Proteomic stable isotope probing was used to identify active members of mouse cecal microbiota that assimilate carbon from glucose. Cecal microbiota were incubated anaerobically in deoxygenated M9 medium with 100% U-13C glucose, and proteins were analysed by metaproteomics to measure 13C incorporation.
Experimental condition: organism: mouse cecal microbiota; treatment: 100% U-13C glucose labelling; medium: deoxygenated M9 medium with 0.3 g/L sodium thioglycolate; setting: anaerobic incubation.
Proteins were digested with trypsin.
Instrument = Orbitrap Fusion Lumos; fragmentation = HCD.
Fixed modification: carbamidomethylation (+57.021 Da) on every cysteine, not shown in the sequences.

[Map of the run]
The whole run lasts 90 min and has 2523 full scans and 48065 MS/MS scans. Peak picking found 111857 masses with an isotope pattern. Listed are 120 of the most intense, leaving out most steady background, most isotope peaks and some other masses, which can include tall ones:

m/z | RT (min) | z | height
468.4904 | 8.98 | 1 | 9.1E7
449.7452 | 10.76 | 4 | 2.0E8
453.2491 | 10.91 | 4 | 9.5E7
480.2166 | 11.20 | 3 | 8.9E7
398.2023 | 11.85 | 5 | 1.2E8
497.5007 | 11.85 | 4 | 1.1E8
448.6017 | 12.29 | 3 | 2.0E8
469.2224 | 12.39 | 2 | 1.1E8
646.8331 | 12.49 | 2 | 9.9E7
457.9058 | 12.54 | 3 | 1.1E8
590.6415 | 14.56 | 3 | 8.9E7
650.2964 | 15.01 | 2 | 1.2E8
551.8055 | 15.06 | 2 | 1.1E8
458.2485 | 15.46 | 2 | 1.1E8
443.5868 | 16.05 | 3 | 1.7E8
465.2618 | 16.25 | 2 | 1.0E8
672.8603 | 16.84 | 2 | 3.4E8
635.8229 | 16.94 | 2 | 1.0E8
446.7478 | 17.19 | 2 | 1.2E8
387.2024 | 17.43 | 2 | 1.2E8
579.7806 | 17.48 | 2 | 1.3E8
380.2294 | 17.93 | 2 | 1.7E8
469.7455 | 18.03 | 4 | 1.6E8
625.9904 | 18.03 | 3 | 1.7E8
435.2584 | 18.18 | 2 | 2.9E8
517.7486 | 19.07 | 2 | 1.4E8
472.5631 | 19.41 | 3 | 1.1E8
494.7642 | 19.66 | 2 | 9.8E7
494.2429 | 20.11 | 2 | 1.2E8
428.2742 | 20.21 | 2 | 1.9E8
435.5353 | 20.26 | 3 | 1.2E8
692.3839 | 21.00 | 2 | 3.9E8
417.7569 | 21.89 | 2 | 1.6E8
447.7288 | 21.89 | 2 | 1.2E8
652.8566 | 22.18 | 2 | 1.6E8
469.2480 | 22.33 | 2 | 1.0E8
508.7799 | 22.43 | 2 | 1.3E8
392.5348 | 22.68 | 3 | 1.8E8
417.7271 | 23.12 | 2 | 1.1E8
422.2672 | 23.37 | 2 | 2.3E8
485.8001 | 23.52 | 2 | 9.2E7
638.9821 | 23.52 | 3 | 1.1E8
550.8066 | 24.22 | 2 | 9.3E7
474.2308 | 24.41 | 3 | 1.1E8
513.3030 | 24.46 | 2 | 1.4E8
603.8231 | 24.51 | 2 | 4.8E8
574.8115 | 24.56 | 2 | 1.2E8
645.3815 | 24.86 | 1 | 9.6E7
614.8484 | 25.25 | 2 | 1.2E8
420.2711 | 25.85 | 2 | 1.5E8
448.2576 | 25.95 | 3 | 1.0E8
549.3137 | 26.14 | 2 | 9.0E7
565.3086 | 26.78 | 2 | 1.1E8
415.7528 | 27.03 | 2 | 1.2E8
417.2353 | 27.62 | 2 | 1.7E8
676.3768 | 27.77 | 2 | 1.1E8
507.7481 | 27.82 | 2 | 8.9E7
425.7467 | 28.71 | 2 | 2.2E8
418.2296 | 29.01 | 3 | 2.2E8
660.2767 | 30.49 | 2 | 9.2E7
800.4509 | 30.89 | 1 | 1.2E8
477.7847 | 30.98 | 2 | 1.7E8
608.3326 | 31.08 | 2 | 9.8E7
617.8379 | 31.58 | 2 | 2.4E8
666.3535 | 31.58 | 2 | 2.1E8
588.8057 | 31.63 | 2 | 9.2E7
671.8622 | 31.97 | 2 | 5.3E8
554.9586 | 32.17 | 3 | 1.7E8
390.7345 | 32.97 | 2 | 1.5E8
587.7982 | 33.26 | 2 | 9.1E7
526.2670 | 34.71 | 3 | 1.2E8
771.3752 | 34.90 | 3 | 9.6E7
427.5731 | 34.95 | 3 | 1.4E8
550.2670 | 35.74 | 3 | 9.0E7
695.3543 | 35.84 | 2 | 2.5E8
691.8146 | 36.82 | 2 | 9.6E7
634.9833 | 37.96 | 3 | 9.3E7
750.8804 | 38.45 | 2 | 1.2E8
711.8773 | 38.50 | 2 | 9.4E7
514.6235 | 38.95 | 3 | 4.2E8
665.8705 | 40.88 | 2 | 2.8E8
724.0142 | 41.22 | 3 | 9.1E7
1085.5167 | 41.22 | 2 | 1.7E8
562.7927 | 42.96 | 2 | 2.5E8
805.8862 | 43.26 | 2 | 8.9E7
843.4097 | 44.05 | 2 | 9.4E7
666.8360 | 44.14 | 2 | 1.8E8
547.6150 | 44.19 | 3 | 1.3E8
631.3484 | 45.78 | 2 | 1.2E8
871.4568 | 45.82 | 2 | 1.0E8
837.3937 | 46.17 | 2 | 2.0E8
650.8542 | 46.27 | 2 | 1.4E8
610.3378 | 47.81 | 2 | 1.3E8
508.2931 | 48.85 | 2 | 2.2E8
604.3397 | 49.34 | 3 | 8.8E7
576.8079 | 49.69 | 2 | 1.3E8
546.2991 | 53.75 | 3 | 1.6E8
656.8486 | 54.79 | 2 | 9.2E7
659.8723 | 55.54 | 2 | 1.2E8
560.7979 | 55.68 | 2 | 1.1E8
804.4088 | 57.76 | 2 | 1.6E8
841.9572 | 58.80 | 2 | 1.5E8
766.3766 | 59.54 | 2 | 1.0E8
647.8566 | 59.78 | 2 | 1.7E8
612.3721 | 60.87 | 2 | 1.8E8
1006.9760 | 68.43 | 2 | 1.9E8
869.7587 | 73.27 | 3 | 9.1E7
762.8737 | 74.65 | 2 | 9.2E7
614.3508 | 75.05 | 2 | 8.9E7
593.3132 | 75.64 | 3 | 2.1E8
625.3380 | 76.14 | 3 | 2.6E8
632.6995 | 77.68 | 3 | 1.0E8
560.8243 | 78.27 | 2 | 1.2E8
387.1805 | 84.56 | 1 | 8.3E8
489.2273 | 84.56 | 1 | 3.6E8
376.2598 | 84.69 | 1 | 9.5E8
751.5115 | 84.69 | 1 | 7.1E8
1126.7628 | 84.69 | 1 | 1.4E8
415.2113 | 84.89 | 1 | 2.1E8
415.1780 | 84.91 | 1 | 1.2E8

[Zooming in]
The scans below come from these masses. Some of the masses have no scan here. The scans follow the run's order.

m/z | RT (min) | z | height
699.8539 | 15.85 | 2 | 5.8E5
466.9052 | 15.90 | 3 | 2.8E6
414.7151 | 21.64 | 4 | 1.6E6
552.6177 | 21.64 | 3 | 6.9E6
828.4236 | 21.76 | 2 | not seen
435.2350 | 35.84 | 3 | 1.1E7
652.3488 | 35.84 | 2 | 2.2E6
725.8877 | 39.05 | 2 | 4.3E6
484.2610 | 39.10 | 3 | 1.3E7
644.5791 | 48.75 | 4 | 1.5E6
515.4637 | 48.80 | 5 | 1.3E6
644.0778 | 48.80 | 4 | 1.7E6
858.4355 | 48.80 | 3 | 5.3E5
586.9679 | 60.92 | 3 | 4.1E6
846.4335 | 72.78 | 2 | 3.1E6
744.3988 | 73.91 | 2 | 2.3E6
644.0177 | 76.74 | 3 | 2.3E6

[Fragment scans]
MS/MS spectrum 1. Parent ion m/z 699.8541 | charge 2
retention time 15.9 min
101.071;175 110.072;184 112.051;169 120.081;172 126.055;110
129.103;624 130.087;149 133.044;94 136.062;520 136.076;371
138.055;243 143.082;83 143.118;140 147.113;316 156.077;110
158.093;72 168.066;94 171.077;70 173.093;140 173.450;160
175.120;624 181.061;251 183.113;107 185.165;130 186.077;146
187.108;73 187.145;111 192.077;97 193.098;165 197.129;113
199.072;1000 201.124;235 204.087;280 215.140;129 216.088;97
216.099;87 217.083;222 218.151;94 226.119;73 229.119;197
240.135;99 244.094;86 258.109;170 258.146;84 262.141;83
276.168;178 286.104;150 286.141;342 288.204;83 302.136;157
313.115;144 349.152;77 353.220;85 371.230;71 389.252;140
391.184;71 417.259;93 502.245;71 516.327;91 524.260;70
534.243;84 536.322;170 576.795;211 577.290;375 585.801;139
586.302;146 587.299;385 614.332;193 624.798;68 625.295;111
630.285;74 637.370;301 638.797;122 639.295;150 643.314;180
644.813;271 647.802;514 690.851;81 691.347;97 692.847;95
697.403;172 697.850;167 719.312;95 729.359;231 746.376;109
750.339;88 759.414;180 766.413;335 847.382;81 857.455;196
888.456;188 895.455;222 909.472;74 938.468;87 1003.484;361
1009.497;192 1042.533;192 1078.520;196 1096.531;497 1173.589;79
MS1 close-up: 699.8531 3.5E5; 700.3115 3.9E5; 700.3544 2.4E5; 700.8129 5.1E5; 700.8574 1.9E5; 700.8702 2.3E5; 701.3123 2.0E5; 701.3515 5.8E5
Likeliest peptide: IDQGQKDYYLR
Confidence: 99%
Explained peaks: [(175.120, "y1"), (577.290, "y9-NH3²⁺"), (136.076, "immonium Y"), (201.124, "a2"), (729.359, "y5"), (576.795, "y9-H2O²⁺"), (229.119, "b2"), (857.455, "y6"), (614.332, "y4"), (1042.533, "y8"), (643.314, "y10²⁺"), (101.071, "immonium Q"), (586.302, "y9²⁺ iso1"), (585.801, "y9²⁺"), (691.347, "p-NH3²⁺"), (288.204, "y2"), (690.851, "p-H2O²⁺"), (158.093, "y1-NH3")]

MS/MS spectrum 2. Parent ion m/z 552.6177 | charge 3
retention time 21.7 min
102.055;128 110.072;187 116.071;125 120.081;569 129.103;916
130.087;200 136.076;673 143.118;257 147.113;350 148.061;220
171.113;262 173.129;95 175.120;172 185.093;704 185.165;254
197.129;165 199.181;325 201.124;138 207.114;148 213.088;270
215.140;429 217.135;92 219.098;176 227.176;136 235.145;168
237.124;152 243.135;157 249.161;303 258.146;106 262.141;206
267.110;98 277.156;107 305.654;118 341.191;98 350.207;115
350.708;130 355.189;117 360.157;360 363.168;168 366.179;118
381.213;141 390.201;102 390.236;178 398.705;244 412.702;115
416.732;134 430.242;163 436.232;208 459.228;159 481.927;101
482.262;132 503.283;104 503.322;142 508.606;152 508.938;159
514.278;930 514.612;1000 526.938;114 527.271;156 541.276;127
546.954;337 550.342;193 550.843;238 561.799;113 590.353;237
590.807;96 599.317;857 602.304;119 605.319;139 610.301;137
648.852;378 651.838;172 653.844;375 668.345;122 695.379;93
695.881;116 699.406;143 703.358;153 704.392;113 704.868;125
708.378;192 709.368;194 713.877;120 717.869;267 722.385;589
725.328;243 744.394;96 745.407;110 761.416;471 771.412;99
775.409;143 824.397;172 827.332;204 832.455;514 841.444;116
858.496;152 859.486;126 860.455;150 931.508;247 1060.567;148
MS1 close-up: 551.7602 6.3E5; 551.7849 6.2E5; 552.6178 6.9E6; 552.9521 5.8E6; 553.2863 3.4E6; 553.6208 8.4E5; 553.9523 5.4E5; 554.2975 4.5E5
Likeliest peptide: DPFVHEVAGNSLKDK
Confidence: 99%
Explained peaks: [(514.612, "y14³⁺ iso1"), (514.278, "y14³⁺"), (129.103, "y1-H2O"), (599.317, "y11²⁺"), (185.093, "a2"), (722.385, "y13²⁺"), (120.081, "immonium F"), (832.455, "y8"), (761.416, "y7"), (648.852, "y12²⁺"), (360.157, "b3"), (147.113, "y1"), (213.088, "b2"), (725.328, "b6"), (590.353, "y5"), (262.141, "y2"), (130.087, "y1-NH3"), (709.368, "internal PFVHEV"), (110.072, "immonium H"), (390.236, "y3"), (824.397, "b7"), (363.168, "b6²⁺"), (459.228, "b4"), (1060.567, "y10"), (503.322, "y4"), (381.213, "y7²⁺"), (610.301, "internal PFVHE"), (416.732, "y8²⁺"), (482.262, "y13³⁺ iso1"), (102.055, "immonium E"), (713.877, "y13-NH3²⁺"), (366.179, "internal VHE"), (412.702, "b7²⁺"), (704.392, "y6"), (481.927, "y13³⁺"), (590.807, "y11-NH3²⁺"), (744.394, "y7-NH3")]

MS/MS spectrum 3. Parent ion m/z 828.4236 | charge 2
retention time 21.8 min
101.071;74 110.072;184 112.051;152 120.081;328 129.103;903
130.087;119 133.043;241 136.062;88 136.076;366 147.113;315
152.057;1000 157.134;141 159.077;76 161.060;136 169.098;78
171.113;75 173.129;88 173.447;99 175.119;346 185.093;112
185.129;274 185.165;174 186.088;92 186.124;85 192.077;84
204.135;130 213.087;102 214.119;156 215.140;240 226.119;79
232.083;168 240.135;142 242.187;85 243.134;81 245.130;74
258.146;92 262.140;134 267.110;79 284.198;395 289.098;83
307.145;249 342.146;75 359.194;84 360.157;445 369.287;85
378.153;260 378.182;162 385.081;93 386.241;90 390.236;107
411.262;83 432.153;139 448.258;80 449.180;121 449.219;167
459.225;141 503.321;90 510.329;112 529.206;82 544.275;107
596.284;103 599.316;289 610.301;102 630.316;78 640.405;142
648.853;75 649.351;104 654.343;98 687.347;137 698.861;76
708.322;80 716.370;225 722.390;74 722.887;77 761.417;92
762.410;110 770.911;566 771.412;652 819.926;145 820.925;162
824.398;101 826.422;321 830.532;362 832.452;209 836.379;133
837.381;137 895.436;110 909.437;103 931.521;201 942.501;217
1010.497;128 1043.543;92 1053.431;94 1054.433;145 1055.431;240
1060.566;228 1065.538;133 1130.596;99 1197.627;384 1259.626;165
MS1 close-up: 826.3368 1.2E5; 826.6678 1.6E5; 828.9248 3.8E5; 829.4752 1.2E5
Same neutral mass as scan 2, at another charge and at about the same time. Shared peaks include that scan's y3, y4, y7, y8, y10, y11²⁺, y12²⁺ and y13²⁺.
Likeliest peptide: DPFVHEVAGNSLKDK
Confidence: 99%
Explained peaks: [(129.103, "y1-H2O"), (771.412, "y14²⁺ iso1"), (770.911, "y14²⁺"), (360.157, "b3"), (1197.627, "y11"), (120.081, "immonium F"), (147.113, "y1"), (599.316, "y11²⁺"), (1060.566, "y10"), (832.452, "y8"), (931.521, "y9"), (110.072, "immonium H"), (459.225, "b4"), (262.140, "y2"), (130.087, "y1-NH3"), (185.093, "a2"), (895.436, "b8"), (390.236, "y3"), (649.351, "y12²⁺ iso1"), (596.284, "b5"), (610.301, "internal PFVHE"), (213.087, "b2"), (824.398, "b7"), (761.417, "y7"), (1043.543, "y10-NH3"), (503.321, "y4"), (722.887, "y13²⁺ iso1"), (342.146, "b3-H2O"), (648.853, "y12²⁺"), (722.390, "y13²⁺")]

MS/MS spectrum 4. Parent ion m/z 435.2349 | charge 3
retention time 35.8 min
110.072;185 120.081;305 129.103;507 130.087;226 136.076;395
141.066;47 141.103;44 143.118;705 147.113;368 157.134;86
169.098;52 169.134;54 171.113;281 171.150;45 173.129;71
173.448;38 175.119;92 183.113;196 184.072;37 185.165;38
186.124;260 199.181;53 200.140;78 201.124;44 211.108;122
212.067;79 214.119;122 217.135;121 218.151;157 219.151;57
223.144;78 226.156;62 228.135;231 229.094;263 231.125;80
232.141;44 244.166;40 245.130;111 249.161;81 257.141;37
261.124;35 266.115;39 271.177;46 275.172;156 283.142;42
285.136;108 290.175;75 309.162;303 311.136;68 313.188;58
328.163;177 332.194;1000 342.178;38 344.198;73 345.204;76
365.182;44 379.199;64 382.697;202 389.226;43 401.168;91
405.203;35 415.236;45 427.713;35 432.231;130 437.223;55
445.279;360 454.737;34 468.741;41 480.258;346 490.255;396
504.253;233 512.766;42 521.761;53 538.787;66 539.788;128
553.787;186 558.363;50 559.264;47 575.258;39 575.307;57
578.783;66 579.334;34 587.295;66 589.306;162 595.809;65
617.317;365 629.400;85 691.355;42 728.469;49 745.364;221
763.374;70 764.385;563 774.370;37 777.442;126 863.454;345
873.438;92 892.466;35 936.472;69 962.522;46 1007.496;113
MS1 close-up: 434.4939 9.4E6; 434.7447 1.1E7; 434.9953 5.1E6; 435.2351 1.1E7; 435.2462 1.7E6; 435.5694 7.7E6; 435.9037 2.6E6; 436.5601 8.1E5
Likeliest peptide: LNNVVFHFTGR
Confidence: 99%
Explained peaks: [(764.385, "y6"), (617.317, "y5"), (480.258, "y4"), (863.454, "y7"), (120.081, "immonium F"), (309.162, "y5²⁺"), (228.135, "b2"), (382.697, "y6²⁺"), (110.072, "immonium H"), (328.163, "internal NNV"), (432.231, "y7²⁺"), (211.108, "b2-NH3"), (175.119, "y1"), (200.140, "a2"), (587.295, "y10-NH3²⁺"), (538.787, "y9²⁺"), (595.809, "y10²⁺"), (313.188, "internal NVV"), (962.522, "y8"), (232.141, "y2"), (342.178, "b3")]
Likely co-fragmented peptide: AVDDPKHPFVAIIGGAK (4+), giving y1 147.113, b2 171.113, y2 218.151, y3 275.172, y4 332.194, b4 401.168, y5 445.279, y6 558.363, y7 629.400, y8 728.469, b7 763.374, b9 1007.496

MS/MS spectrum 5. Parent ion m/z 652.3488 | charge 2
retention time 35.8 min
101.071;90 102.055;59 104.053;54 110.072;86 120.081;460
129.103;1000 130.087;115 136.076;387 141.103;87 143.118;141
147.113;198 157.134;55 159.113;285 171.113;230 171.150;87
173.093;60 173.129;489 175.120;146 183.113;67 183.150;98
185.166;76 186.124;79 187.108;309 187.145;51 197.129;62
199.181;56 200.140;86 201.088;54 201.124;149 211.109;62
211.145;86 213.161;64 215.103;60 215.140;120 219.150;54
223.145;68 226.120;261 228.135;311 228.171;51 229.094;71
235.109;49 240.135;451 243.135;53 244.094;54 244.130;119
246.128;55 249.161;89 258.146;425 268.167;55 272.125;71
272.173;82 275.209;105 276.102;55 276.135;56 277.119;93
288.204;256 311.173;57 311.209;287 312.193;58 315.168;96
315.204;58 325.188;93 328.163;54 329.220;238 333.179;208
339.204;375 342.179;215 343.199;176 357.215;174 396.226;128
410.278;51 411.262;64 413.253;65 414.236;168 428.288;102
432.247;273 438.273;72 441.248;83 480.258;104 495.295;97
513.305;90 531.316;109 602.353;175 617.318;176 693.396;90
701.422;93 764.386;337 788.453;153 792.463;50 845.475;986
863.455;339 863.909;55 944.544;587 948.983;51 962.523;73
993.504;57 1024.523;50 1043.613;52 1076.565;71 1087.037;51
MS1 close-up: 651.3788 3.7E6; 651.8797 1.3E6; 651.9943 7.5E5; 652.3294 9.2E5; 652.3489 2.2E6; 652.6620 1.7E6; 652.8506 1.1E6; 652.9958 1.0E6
Same neutral mass as scan 4, at another charge and at about the same time. Shared peaks include that scan's b2, b3, y1, y4, y5, y6, y7 and y8.
Likeliest peptide: LNNVVFHFTGR
Confidence: 99%
Explained peaks: [(120.081, "immonium F"), (863.455, "y7"), (764.386, "y6"), (228.135, "b2"), (342.179, "b3"), (617.318, "y5"), (175.120, "y1"), (480.258, "y4"), (200.140, "a2"), (110.072, "immonium H"), (441.248, "b4"), (962.523, "y8"), (1076.565, "y9"), (413.253, "a4"), (211.109, "b2-NH3")]
Likely co-fragmented peptide: LGSVVGSVAVVGEK (2+), giving y1 147.113, b2 171.113, b3 258.146, y3 333.179, b4 357.215, y4 432.247, b6 513.305, y5 531.316, y6 602.353, y7 701.422, y8 788.453, y9 845.475, y10 944.544, y11 1043.613

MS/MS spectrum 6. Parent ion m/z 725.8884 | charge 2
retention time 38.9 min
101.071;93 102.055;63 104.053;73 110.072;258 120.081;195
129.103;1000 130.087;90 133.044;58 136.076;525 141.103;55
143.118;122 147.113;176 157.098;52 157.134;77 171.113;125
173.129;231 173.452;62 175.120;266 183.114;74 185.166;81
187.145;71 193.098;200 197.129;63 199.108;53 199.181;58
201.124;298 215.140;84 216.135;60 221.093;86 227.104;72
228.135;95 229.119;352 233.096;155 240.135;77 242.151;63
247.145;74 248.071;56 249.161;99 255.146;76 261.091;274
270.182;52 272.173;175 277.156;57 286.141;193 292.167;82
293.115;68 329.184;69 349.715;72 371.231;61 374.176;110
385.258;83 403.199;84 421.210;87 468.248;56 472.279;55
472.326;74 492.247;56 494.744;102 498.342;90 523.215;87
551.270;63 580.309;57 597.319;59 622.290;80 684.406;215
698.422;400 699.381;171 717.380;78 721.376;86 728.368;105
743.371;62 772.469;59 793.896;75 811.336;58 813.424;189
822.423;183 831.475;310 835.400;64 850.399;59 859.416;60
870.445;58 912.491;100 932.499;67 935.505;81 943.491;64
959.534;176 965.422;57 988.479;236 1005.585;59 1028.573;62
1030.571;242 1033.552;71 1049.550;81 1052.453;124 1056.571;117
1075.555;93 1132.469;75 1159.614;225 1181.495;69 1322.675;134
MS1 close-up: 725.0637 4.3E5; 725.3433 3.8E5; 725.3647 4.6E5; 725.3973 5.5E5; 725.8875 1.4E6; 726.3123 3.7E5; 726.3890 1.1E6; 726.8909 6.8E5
Likeliest peptide: KYEAQFGEILPR
Confidence: 99%
Explained peaks: [(136.076, "immonium Y"), (831.475, "y7"), (175.120, "y1"), (1030.571, "y9"), (1159.614, "y10"), (684.406, "y6"), (120.081, "immonium F"), (959.534, "y8"), (272.173, "y2"), (1322.675, "y11"), (101.071, "immonium Q"), (498.342, "y4"), (421.210, "b3"), (403.199, "b3-H2O"), (385.258, "y3"), (292.167, "b2"), (717.380, "p-NH3²⁺"), (255.146, "y2-NH3"), (102.055, "immonium E"), (580.309, "y10²⁺"), (492.247, "b4")]

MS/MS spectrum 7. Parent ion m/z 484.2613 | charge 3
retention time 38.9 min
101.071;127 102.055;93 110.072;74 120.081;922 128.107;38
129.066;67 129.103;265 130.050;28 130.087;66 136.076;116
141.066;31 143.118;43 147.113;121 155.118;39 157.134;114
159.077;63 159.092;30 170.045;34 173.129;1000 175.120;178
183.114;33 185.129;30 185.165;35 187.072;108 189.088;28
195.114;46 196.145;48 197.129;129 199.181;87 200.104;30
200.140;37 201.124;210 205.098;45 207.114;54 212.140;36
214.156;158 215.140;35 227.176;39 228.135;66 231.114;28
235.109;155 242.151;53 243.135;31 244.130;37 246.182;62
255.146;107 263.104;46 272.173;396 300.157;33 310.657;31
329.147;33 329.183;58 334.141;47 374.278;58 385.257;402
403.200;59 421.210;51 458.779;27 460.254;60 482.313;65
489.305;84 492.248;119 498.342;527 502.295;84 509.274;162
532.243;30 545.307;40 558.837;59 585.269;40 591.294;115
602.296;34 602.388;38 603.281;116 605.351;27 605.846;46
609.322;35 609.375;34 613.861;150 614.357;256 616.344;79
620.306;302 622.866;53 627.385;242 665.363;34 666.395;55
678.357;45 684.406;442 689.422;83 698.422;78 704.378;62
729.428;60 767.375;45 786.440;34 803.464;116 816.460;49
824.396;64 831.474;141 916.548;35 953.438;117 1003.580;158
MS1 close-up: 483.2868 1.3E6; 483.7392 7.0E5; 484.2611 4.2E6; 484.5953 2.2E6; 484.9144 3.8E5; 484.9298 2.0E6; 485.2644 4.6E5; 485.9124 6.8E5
Same neutral mass as scan 6, in a different charge state and at about the same time. Shared peaks include scan 6's b3, b4, y1, y2, y3, y4, y6 and y7.
Likeliest peptide: KYEAQFGEILPR
Confidence: 99%
Explained peaks: [(120.081, "immonium F"), (498.342, "y4"), (684.406, "y6"), (385.257, "y3"), (272.173, "y2"), (620.306, "b5"), (627.385, "y5"), (175.120, "y1"), (831.474, "y7"), (101.071, "immonium Q"), (492.248, "b4"), (953.438, "b8"), (136.076, "immonium Y"), (603.281, "b5-NH3"), (187.072, "internal GE"), (255.146, "y2-NH3"), (102.055, "immonium E"), (199.181, "internal IL-CO"), (824.396, "b7"), (159.077, "internal GE-CO"), (403.200, "b3-H2O"), (666.395, "y6-H2O"), (421.210, "b3"), (334.141, "internal FGE"), (205.098, "internal FG"), (767.375, "b6"), (227.176, "internal IL"), (215.140, "internal EI-CO"), (602.296, "b5-H2O"), (609.375, "y5-H2O"), (300.157, "internal GEI"), (329.147, "internal EAQ"), (310.657, "b5²⁺"), (243.135, "internal EI"), (200.104, "internal AQ")]

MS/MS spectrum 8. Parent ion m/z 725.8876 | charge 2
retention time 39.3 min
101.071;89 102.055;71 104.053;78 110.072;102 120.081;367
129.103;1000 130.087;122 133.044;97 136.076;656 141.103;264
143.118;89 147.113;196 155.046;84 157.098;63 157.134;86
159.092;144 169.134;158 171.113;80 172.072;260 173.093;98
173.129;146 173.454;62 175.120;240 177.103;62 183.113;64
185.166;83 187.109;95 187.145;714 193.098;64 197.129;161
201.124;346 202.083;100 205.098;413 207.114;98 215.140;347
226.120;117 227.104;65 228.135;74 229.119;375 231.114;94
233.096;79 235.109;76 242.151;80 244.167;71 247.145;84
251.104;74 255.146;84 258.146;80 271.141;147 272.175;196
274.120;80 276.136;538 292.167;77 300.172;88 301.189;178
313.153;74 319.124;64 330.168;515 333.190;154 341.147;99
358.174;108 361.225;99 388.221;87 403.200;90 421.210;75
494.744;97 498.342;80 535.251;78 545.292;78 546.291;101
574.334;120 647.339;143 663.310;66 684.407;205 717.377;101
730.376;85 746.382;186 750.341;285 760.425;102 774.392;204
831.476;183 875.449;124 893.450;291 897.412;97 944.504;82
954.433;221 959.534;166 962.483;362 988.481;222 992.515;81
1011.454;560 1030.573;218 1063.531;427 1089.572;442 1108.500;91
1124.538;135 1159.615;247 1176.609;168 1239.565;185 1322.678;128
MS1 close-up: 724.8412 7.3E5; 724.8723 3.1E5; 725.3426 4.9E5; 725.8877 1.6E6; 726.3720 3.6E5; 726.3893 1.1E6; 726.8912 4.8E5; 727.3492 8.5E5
The same neutral mass as scan 7, in a different charge state and at about the same time. Recurring here: that scan's b3, y1, y2, y4, y6 and y7.
Likeliest peptide: KYEAQFGEILPR
Confidence: 99%
Explained peaks: [(136.076, "immonium Y"), (120.081, "immonium F"), (1159.615, "y10"), (175.120, "y1"), (1030.573, "y9"), (684.407, "y6"), (272.175, "y2"), (831.476, "y7"), (959.534, "y8"), (1322.678, "y11"), (717.377, "p-NH3²⁺"), (403.200, "b3-H2O"), (101.071, "immonium Q"), (255.146, "y2-NH3"), (498.342, "y4"), (292.167, "b2"), (421.210, "b3"), (102.055, "immonium E")]

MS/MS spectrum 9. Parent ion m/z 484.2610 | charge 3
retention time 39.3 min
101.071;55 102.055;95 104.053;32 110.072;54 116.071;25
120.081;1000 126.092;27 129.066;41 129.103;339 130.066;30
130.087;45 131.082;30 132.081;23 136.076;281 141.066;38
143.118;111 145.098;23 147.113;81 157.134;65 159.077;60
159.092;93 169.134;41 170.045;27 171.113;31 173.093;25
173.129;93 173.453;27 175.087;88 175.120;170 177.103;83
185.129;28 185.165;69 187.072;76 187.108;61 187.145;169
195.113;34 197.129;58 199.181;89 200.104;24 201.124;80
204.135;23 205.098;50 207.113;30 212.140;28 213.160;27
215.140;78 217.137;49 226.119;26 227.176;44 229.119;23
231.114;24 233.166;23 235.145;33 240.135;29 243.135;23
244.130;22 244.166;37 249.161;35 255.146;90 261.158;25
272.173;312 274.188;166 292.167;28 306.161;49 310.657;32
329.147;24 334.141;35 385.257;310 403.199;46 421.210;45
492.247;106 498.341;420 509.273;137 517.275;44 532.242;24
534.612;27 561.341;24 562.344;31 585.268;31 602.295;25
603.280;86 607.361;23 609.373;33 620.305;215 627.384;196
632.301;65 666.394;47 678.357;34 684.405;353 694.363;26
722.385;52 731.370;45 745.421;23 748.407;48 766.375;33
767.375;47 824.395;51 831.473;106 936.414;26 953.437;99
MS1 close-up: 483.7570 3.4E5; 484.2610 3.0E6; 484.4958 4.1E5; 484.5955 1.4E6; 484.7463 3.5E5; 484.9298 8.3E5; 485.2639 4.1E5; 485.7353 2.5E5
Same neutral mass as scan 8, at another charge and at about the same time. Shared peaks include that scan's b2, b3, y1, y2, y4, y6 and y7.
Likeliest peptide: KYEAQFGEILPR
Confidence: 99%
Explained peaks: [(120.081, "immonium F"), (498.341, "y4"), (684.405, "y6"), (272.173, "y2"), (385.257, "y3"), (136.076, "immonium Y"), (620.305, "b5"), (627.384, "y5"), (175.120, "y1"), (492.247, "b4"), (831.473, "y7"), (953.437, "b8"), (102.055, "immonium E"), (255.146, "y2-NH3"), (199.181, "internal IL-CO"), (603.280, "b5-NH3"), (177.103, "internal FG-CO"), (215.140, "internal EI-CO"), (187.072, "internal GE"), (159.077, "internal GE-CO"), (101.071, "immonium Q"), (824.395, "b7"), (205.098, "internal FG"), (767.375, "b6"), (666.394, "y6-H2O"), (403.199, "b3-H2O"), (421.210, "b3"), (227.176, "internal IL"), (334.141, "internal FGE"), (609.373, "y5-H2O"), (310.657, "b5²⁺"), (292.167, "b2"), (936.414, "b8-NH3"), (602.295, "b5-H2O"), (329.147, "internal EAQ"), (200.104, "internal AQ"), (243.135, "internal EI")]

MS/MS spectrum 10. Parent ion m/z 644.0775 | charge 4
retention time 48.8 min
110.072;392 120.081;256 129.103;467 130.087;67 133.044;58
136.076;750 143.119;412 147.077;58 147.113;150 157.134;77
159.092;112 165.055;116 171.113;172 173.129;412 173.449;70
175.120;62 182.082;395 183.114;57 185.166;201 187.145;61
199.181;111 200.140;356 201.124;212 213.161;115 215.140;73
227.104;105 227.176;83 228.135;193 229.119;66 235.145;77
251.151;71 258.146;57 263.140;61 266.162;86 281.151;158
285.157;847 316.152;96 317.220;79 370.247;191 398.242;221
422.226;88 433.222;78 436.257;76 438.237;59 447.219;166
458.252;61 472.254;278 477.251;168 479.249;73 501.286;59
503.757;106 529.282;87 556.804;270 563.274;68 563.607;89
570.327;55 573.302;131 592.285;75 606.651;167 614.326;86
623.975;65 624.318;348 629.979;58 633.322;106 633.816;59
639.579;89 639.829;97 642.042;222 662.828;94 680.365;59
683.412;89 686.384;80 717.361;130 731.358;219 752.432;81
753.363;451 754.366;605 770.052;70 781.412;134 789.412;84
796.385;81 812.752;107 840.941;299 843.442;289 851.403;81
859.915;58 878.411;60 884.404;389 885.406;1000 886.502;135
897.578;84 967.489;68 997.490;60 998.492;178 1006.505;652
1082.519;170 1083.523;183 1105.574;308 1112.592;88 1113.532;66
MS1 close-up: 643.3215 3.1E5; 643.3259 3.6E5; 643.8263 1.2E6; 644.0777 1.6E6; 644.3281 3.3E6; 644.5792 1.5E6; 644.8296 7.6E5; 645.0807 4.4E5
Likeliest peptide: HKDFDIHGVQFHPESLLTPGGNK
Confidence: 99%
Explained peaks: [(285.157, "internal GVQ"), (129.103, "y1-H2O"), (110.072, "immonium H"), (840.941, "y16²⁺"), (472.254, "y5"), (556.804, "y11²⁺"), (120.081, "immonium F"), (731.358, "b12²⁺"), (606.651, "y17³⁺"), (447.219, "b7²⁺"), (147.113, "y1"), (886.502, "y9"), (573.302, "y6"), (812.752, "y22³⁺"), (639.829, "p-NH3⁴⁺"), (662.828, "b11²⁺"), (639.579, "p-H2O⁴⁺"), (563.607, "b14³⁺ iso1"), (1112.592, "y11"), (266.162, "b2"), (686.384, "y7"), (592.285, "b15³⁺"), (770.052, "y21³⁺"), (563.274, "b14³⁺"), (130.087, "y1-NH3"), (629.979, "b16³⁺")]

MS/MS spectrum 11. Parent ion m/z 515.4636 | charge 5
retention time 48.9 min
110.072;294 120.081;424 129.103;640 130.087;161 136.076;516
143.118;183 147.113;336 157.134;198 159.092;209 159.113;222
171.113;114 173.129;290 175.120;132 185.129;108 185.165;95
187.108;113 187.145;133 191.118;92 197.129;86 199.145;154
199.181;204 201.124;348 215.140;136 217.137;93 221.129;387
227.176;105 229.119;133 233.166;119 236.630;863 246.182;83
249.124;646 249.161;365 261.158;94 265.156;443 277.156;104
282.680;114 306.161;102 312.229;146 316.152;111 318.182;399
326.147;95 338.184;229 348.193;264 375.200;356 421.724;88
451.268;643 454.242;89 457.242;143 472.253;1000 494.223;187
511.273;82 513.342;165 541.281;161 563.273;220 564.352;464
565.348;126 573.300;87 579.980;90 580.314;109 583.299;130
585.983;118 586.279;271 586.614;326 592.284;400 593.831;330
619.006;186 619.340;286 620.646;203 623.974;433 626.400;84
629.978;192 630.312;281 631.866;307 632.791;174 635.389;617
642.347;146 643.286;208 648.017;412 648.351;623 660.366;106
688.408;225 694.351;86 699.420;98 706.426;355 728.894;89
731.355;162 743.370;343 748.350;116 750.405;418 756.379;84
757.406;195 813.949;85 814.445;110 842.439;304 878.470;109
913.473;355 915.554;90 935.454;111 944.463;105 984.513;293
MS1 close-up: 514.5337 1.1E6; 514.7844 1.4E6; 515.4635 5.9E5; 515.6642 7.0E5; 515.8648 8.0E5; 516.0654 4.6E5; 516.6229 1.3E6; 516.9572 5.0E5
Same neutral mass as scan 10, in a different charge state and at about the same time. Recurring here: scan 10's b12²⁺, b14³⁺, b15³⁺, b16³⁺, y1, y5 and y6.
Likeliest peptide: HKDFDIHGVQFHPESLLTPGGNK
Confidence: 99%
Explained peaks: [(472.253, "y5"), (236.630, "y5²⁺"), (129.103, "y1-H2O"), (120.081, "immonium F"), (592.284, "b15³⁺"), (318.182, "y3"), (375.200, "y4"), (147.113, "y1"), (110.072, "immonium H"), (630.312, "b16³⁺ iso1"), (563.273, "b14³⁺"), (643.286, "b5"), (629.978, "b16³⁺"), (731.355, "b12²⁺"), (130.087, "y1-NH3"), (935.454, "b16-H2O²⁺"), (944.463, "b16²⁺"), (326.147, "internal PGGN"), (261.158, "y2"), (573.300, "y6")]

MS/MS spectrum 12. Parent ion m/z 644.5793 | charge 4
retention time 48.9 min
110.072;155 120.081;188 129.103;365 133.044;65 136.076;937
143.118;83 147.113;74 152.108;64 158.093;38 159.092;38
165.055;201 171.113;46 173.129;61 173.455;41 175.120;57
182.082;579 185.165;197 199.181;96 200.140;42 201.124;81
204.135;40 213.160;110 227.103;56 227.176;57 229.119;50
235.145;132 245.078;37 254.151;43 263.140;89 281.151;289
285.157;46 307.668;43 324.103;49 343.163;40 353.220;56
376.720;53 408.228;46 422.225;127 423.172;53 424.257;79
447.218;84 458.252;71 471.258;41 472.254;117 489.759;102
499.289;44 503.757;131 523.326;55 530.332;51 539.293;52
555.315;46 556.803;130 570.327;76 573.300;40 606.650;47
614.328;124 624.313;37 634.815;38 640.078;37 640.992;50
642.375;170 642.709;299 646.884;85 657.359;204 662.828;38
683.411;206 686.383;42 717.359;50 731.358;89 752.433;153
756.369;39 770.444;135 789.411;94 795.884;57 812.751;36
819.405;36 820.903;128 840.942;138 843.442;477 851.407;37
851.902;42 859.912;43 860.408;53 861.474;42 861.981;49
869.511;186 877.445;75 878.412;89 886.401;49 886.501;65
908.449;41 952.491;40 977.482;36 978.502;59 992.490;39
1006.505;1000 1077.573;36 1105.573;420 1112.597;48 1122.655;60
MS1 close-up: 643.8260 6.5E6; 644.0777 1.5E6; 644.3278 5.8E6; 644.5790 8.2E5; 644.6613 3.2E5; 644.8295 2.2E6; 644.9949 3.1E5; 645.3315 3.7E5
Likeliest peptide: HKDFDIHGVQFHPESLLTPGGNK at M+2
Confidence: 90%
Explained peaks: [(129.103, "y1-H2O"), (120.081, "immonium F"), (110.072, "immonium H"), (840.942, "y16²⁺"), (556.803, "y11²⁺"), (472.254, "y5"), (731.358, "b12²⁺"), (447.218, "b7²⁺"), (147.113, "y1"), (886.501, "y9"), (1112.597, "y11"), (606.650, "y17³⁺"), (686.383, "y7"), (573.300, "y6"), (756.369, "b6"), (992.490, "b17-NH3²⁺"), (662.828, "b11²⁺"), (812.751, "y22³⁺")]

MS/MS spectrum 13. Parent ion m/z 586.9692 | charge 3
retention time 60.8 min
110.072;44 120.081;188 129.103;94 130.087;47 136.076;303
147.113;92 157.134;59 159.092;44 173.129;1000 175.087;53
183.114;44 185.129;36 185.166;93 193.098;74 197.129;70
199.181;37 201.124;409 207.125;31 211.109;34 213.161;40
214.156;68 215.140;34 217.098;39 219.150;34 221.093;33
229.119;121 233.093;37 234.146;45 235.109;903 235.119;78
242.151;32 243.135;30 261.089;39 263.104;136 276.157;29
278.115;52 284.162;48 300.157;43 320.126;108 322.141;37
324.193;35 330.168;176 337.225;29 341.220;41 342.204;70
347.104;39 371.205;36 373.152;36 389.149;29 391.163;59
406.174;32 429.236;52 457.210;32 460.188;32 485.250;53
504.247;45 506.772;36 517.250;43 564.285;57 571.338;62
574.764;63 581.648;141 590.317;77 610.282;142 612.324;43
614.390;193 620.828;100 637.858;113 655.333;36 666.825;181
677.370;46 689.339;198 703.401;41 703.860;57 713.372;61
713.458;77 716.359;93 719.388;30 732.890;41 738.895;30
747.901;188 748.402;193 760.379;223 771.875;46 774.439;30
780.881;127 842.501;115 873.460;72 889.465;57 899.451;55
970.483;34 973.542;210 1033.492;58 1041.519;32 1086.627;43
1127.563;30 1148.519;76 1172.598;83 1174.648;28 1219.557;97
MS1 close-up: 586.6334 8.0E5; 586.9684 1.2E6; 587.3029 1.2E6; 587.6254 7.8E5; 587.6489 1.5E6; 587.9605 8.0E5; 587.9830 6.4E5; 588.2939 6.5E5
Likeliest peptide: YNQIIDIWTHVNSR
Confidence: 90%
Explained peaks: [(136.076, "immonium Y"), (620.828, "y10²⁺"), (713.372, "y6"), (564.285, "y9²⁺"), (899.451, "y7"), (278.115, "b2"), (677.370, "y11²⁺"), (159.092, "immonium W"), (110.072, "immonium H"), (612.324, "y5"), (732.890, "y12-NH3²⁺"), (261.089, "b2-NH3"), (506.772, "y8²⁺"), (406.174, "b3"), (1127.563, "y9"), (389.149, "b3-NH3")]
Likely co-fragmented peptide: SLEVIADCLAGFNHSK (3+), giving y1 147.113, b2 201.124, y2 234.146, b3 330.168, y3 371.205, b4 429.236, y4 485.250, y6 689.339, y7 760.379, y8 873.460, y9 1033.492, y10 1148.519, y11 1219.557

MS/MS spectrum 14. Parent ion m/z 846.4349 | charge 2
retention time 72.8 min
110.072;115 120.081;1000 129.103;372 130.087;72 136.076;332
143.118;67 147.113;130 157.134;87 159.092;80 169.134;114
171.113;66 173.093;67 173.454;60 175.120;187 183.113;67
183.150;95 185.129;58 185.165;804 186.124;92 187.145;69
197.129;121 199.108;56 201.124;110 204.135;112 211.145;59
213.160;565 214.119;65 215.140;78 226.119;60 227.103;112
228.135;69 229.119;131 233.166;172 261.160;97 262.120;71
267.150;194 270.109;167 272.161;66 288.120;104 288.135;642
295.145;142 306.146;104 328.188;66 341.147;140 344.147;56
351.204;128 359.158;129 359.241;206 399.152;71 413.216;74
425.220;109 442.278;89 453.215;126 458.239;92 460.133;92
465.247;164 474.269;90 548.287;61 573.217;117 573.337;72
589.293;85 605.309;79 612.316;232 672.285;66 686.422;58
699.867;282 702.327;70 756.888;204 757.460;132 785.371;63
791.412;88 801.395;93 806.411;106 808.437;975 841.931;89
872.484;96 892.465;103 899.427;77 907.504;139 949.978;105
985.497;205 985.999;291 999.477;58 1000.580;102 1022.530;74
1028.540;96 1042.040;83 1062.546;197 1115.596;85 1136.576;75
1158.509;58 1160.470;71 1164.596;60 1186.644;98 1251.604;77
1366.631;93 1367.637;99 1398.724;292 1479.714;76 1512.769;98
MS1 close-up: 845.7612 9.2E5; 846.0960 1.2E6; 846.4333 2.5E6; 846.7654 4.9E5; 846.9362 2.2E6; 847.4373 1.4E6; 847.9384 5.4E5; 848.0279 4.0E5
Likeliest peptide: IVLDDNDVPVFNFGK
Confidence: 99%
Explained peaks: [(120.081, "immonium F"), (808.437, "y7"), (185.165, "a2"), (213.160, "b2"), (129.103, "y1-H2O"), (612.316, "y5"), (1062.546, "b10-H2O"), (465.247, "y4"), (907.504, "y8"), (147.113, "y1"), (351.204, "y3"), (204.135, "y2"), (1367.637, "y12 iso1"), (1366.631, "y12"), (458.239, "internal PVFN"), (186.124, "y2-H2O"), (460.133, "internal DDND"), (791.412, "y7-NH3"), (605.309, "internal PVFNF"), (1251.604, "y11"), (1479.714, "y13"), (1136.576, "y10"), (1022.530, "y9"), (130.087, "y1-NH3"), (328.188, "internal VLD"), (785.371, "b7"), (344.147, "internal LDD")]
Likely co-fragmented peptide: GTFFIADTAVNPDADKDALVDIAR (3+), giving y1 175.120, b3 306.146, y3 359.241, b4 453.215, y4 474.269, y5 573.337, y6 686.422, y7 757.460, y8 872.484, y9 1000.580, y11 1186.644, y13 1398.724, y14 1512.769

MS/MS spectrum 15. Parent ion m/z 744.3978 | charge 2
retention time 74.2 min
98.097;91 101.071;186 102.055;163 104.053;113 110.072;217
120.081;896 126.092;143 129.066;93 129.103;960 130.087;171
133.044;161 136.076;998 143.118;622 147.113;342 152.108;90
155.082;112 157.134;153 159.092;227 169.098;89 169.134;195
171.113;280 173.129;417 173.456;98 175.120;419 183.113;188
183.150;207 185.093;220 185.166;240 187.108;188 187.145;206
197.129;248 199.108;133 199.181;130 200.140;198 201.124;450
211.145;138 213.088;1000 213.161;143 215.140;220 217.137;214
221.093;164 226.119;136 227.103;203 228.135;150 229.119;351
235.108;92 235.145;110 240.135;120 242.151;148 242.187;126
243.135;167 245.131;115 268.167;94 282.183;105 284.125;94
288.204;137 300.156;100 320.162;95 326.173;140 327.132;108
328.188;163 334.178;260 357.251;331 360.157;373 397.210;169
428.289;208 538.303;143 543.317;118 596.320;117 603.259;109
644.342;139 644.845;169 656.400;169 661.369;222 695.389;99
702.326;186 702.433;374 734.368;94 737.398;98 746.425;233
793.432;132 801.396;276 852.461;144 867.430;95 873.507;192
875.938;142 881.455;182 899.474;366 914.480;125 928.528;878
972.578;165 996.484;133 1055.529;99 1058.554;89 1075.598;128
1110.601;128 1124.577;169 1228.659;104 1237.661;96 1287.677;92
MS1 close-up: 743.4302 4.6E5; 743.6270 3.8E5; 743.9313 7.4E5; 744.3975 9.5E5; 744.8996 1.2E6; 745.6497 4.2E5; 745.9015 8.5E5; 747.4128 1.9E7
Likeliest peptide: SIPDFPEPGIIFR
Confidence: 70%
Next best: other 30%
Explained peaks: [(120.081, "immonium F"), (928.528, "y8"), (201.124, "b2"), (175.120, "y1"), (173.129, "a2"), (702.433, "y6"), (183.113, "b2-H2O"), (644.845, "y11²⁺ iso1"), (102.055, "immonium E"), (538.303, "y9²⁺"), (644.342, "y11²⁺"), (1075.598, "y9"), (1287.677, "y11")]

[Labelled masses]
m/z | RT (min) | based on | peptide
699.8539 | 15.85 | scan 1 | IDQGQKDYYLR
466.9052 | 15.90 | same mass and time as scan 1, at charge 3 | IDQGQKDYYLR
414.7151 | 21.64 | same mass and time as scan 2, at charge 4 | DPFVHEVAGNSLKDK
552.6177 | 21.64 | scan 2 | DPFVHEVAGNSLKDK
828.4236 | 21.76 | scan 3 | DPFVHEVAGNSLKDK
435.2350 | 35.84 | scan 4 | LNNVVFHFTGR
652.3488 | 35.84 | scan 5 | LNNVVFHFTGR
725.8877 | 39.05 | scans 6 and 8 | KYEAQFGEILPR
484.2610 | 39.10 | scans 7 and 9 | KYEAQFGEILPR
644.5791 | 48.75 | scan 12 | HKDFDIHGVQFHPESLLTPGGNK at M+2
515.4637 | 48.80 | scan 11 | HKDFDIHGVQFHPESLLTPGGNK
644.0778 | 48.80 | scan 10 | HKDFDIHGVQFHPESLLTPGGNK
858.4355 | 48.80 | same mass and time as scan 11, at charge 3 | HKDFDIHGVQFHPESLLTPGGNK
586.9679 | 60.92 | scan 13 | YNQIIDIWTHVNSR
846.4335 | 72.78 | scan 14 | IVLDDNDVPVFNFGK
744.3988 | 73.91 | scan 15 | SIPDFPEPGIIFR (uncertain)
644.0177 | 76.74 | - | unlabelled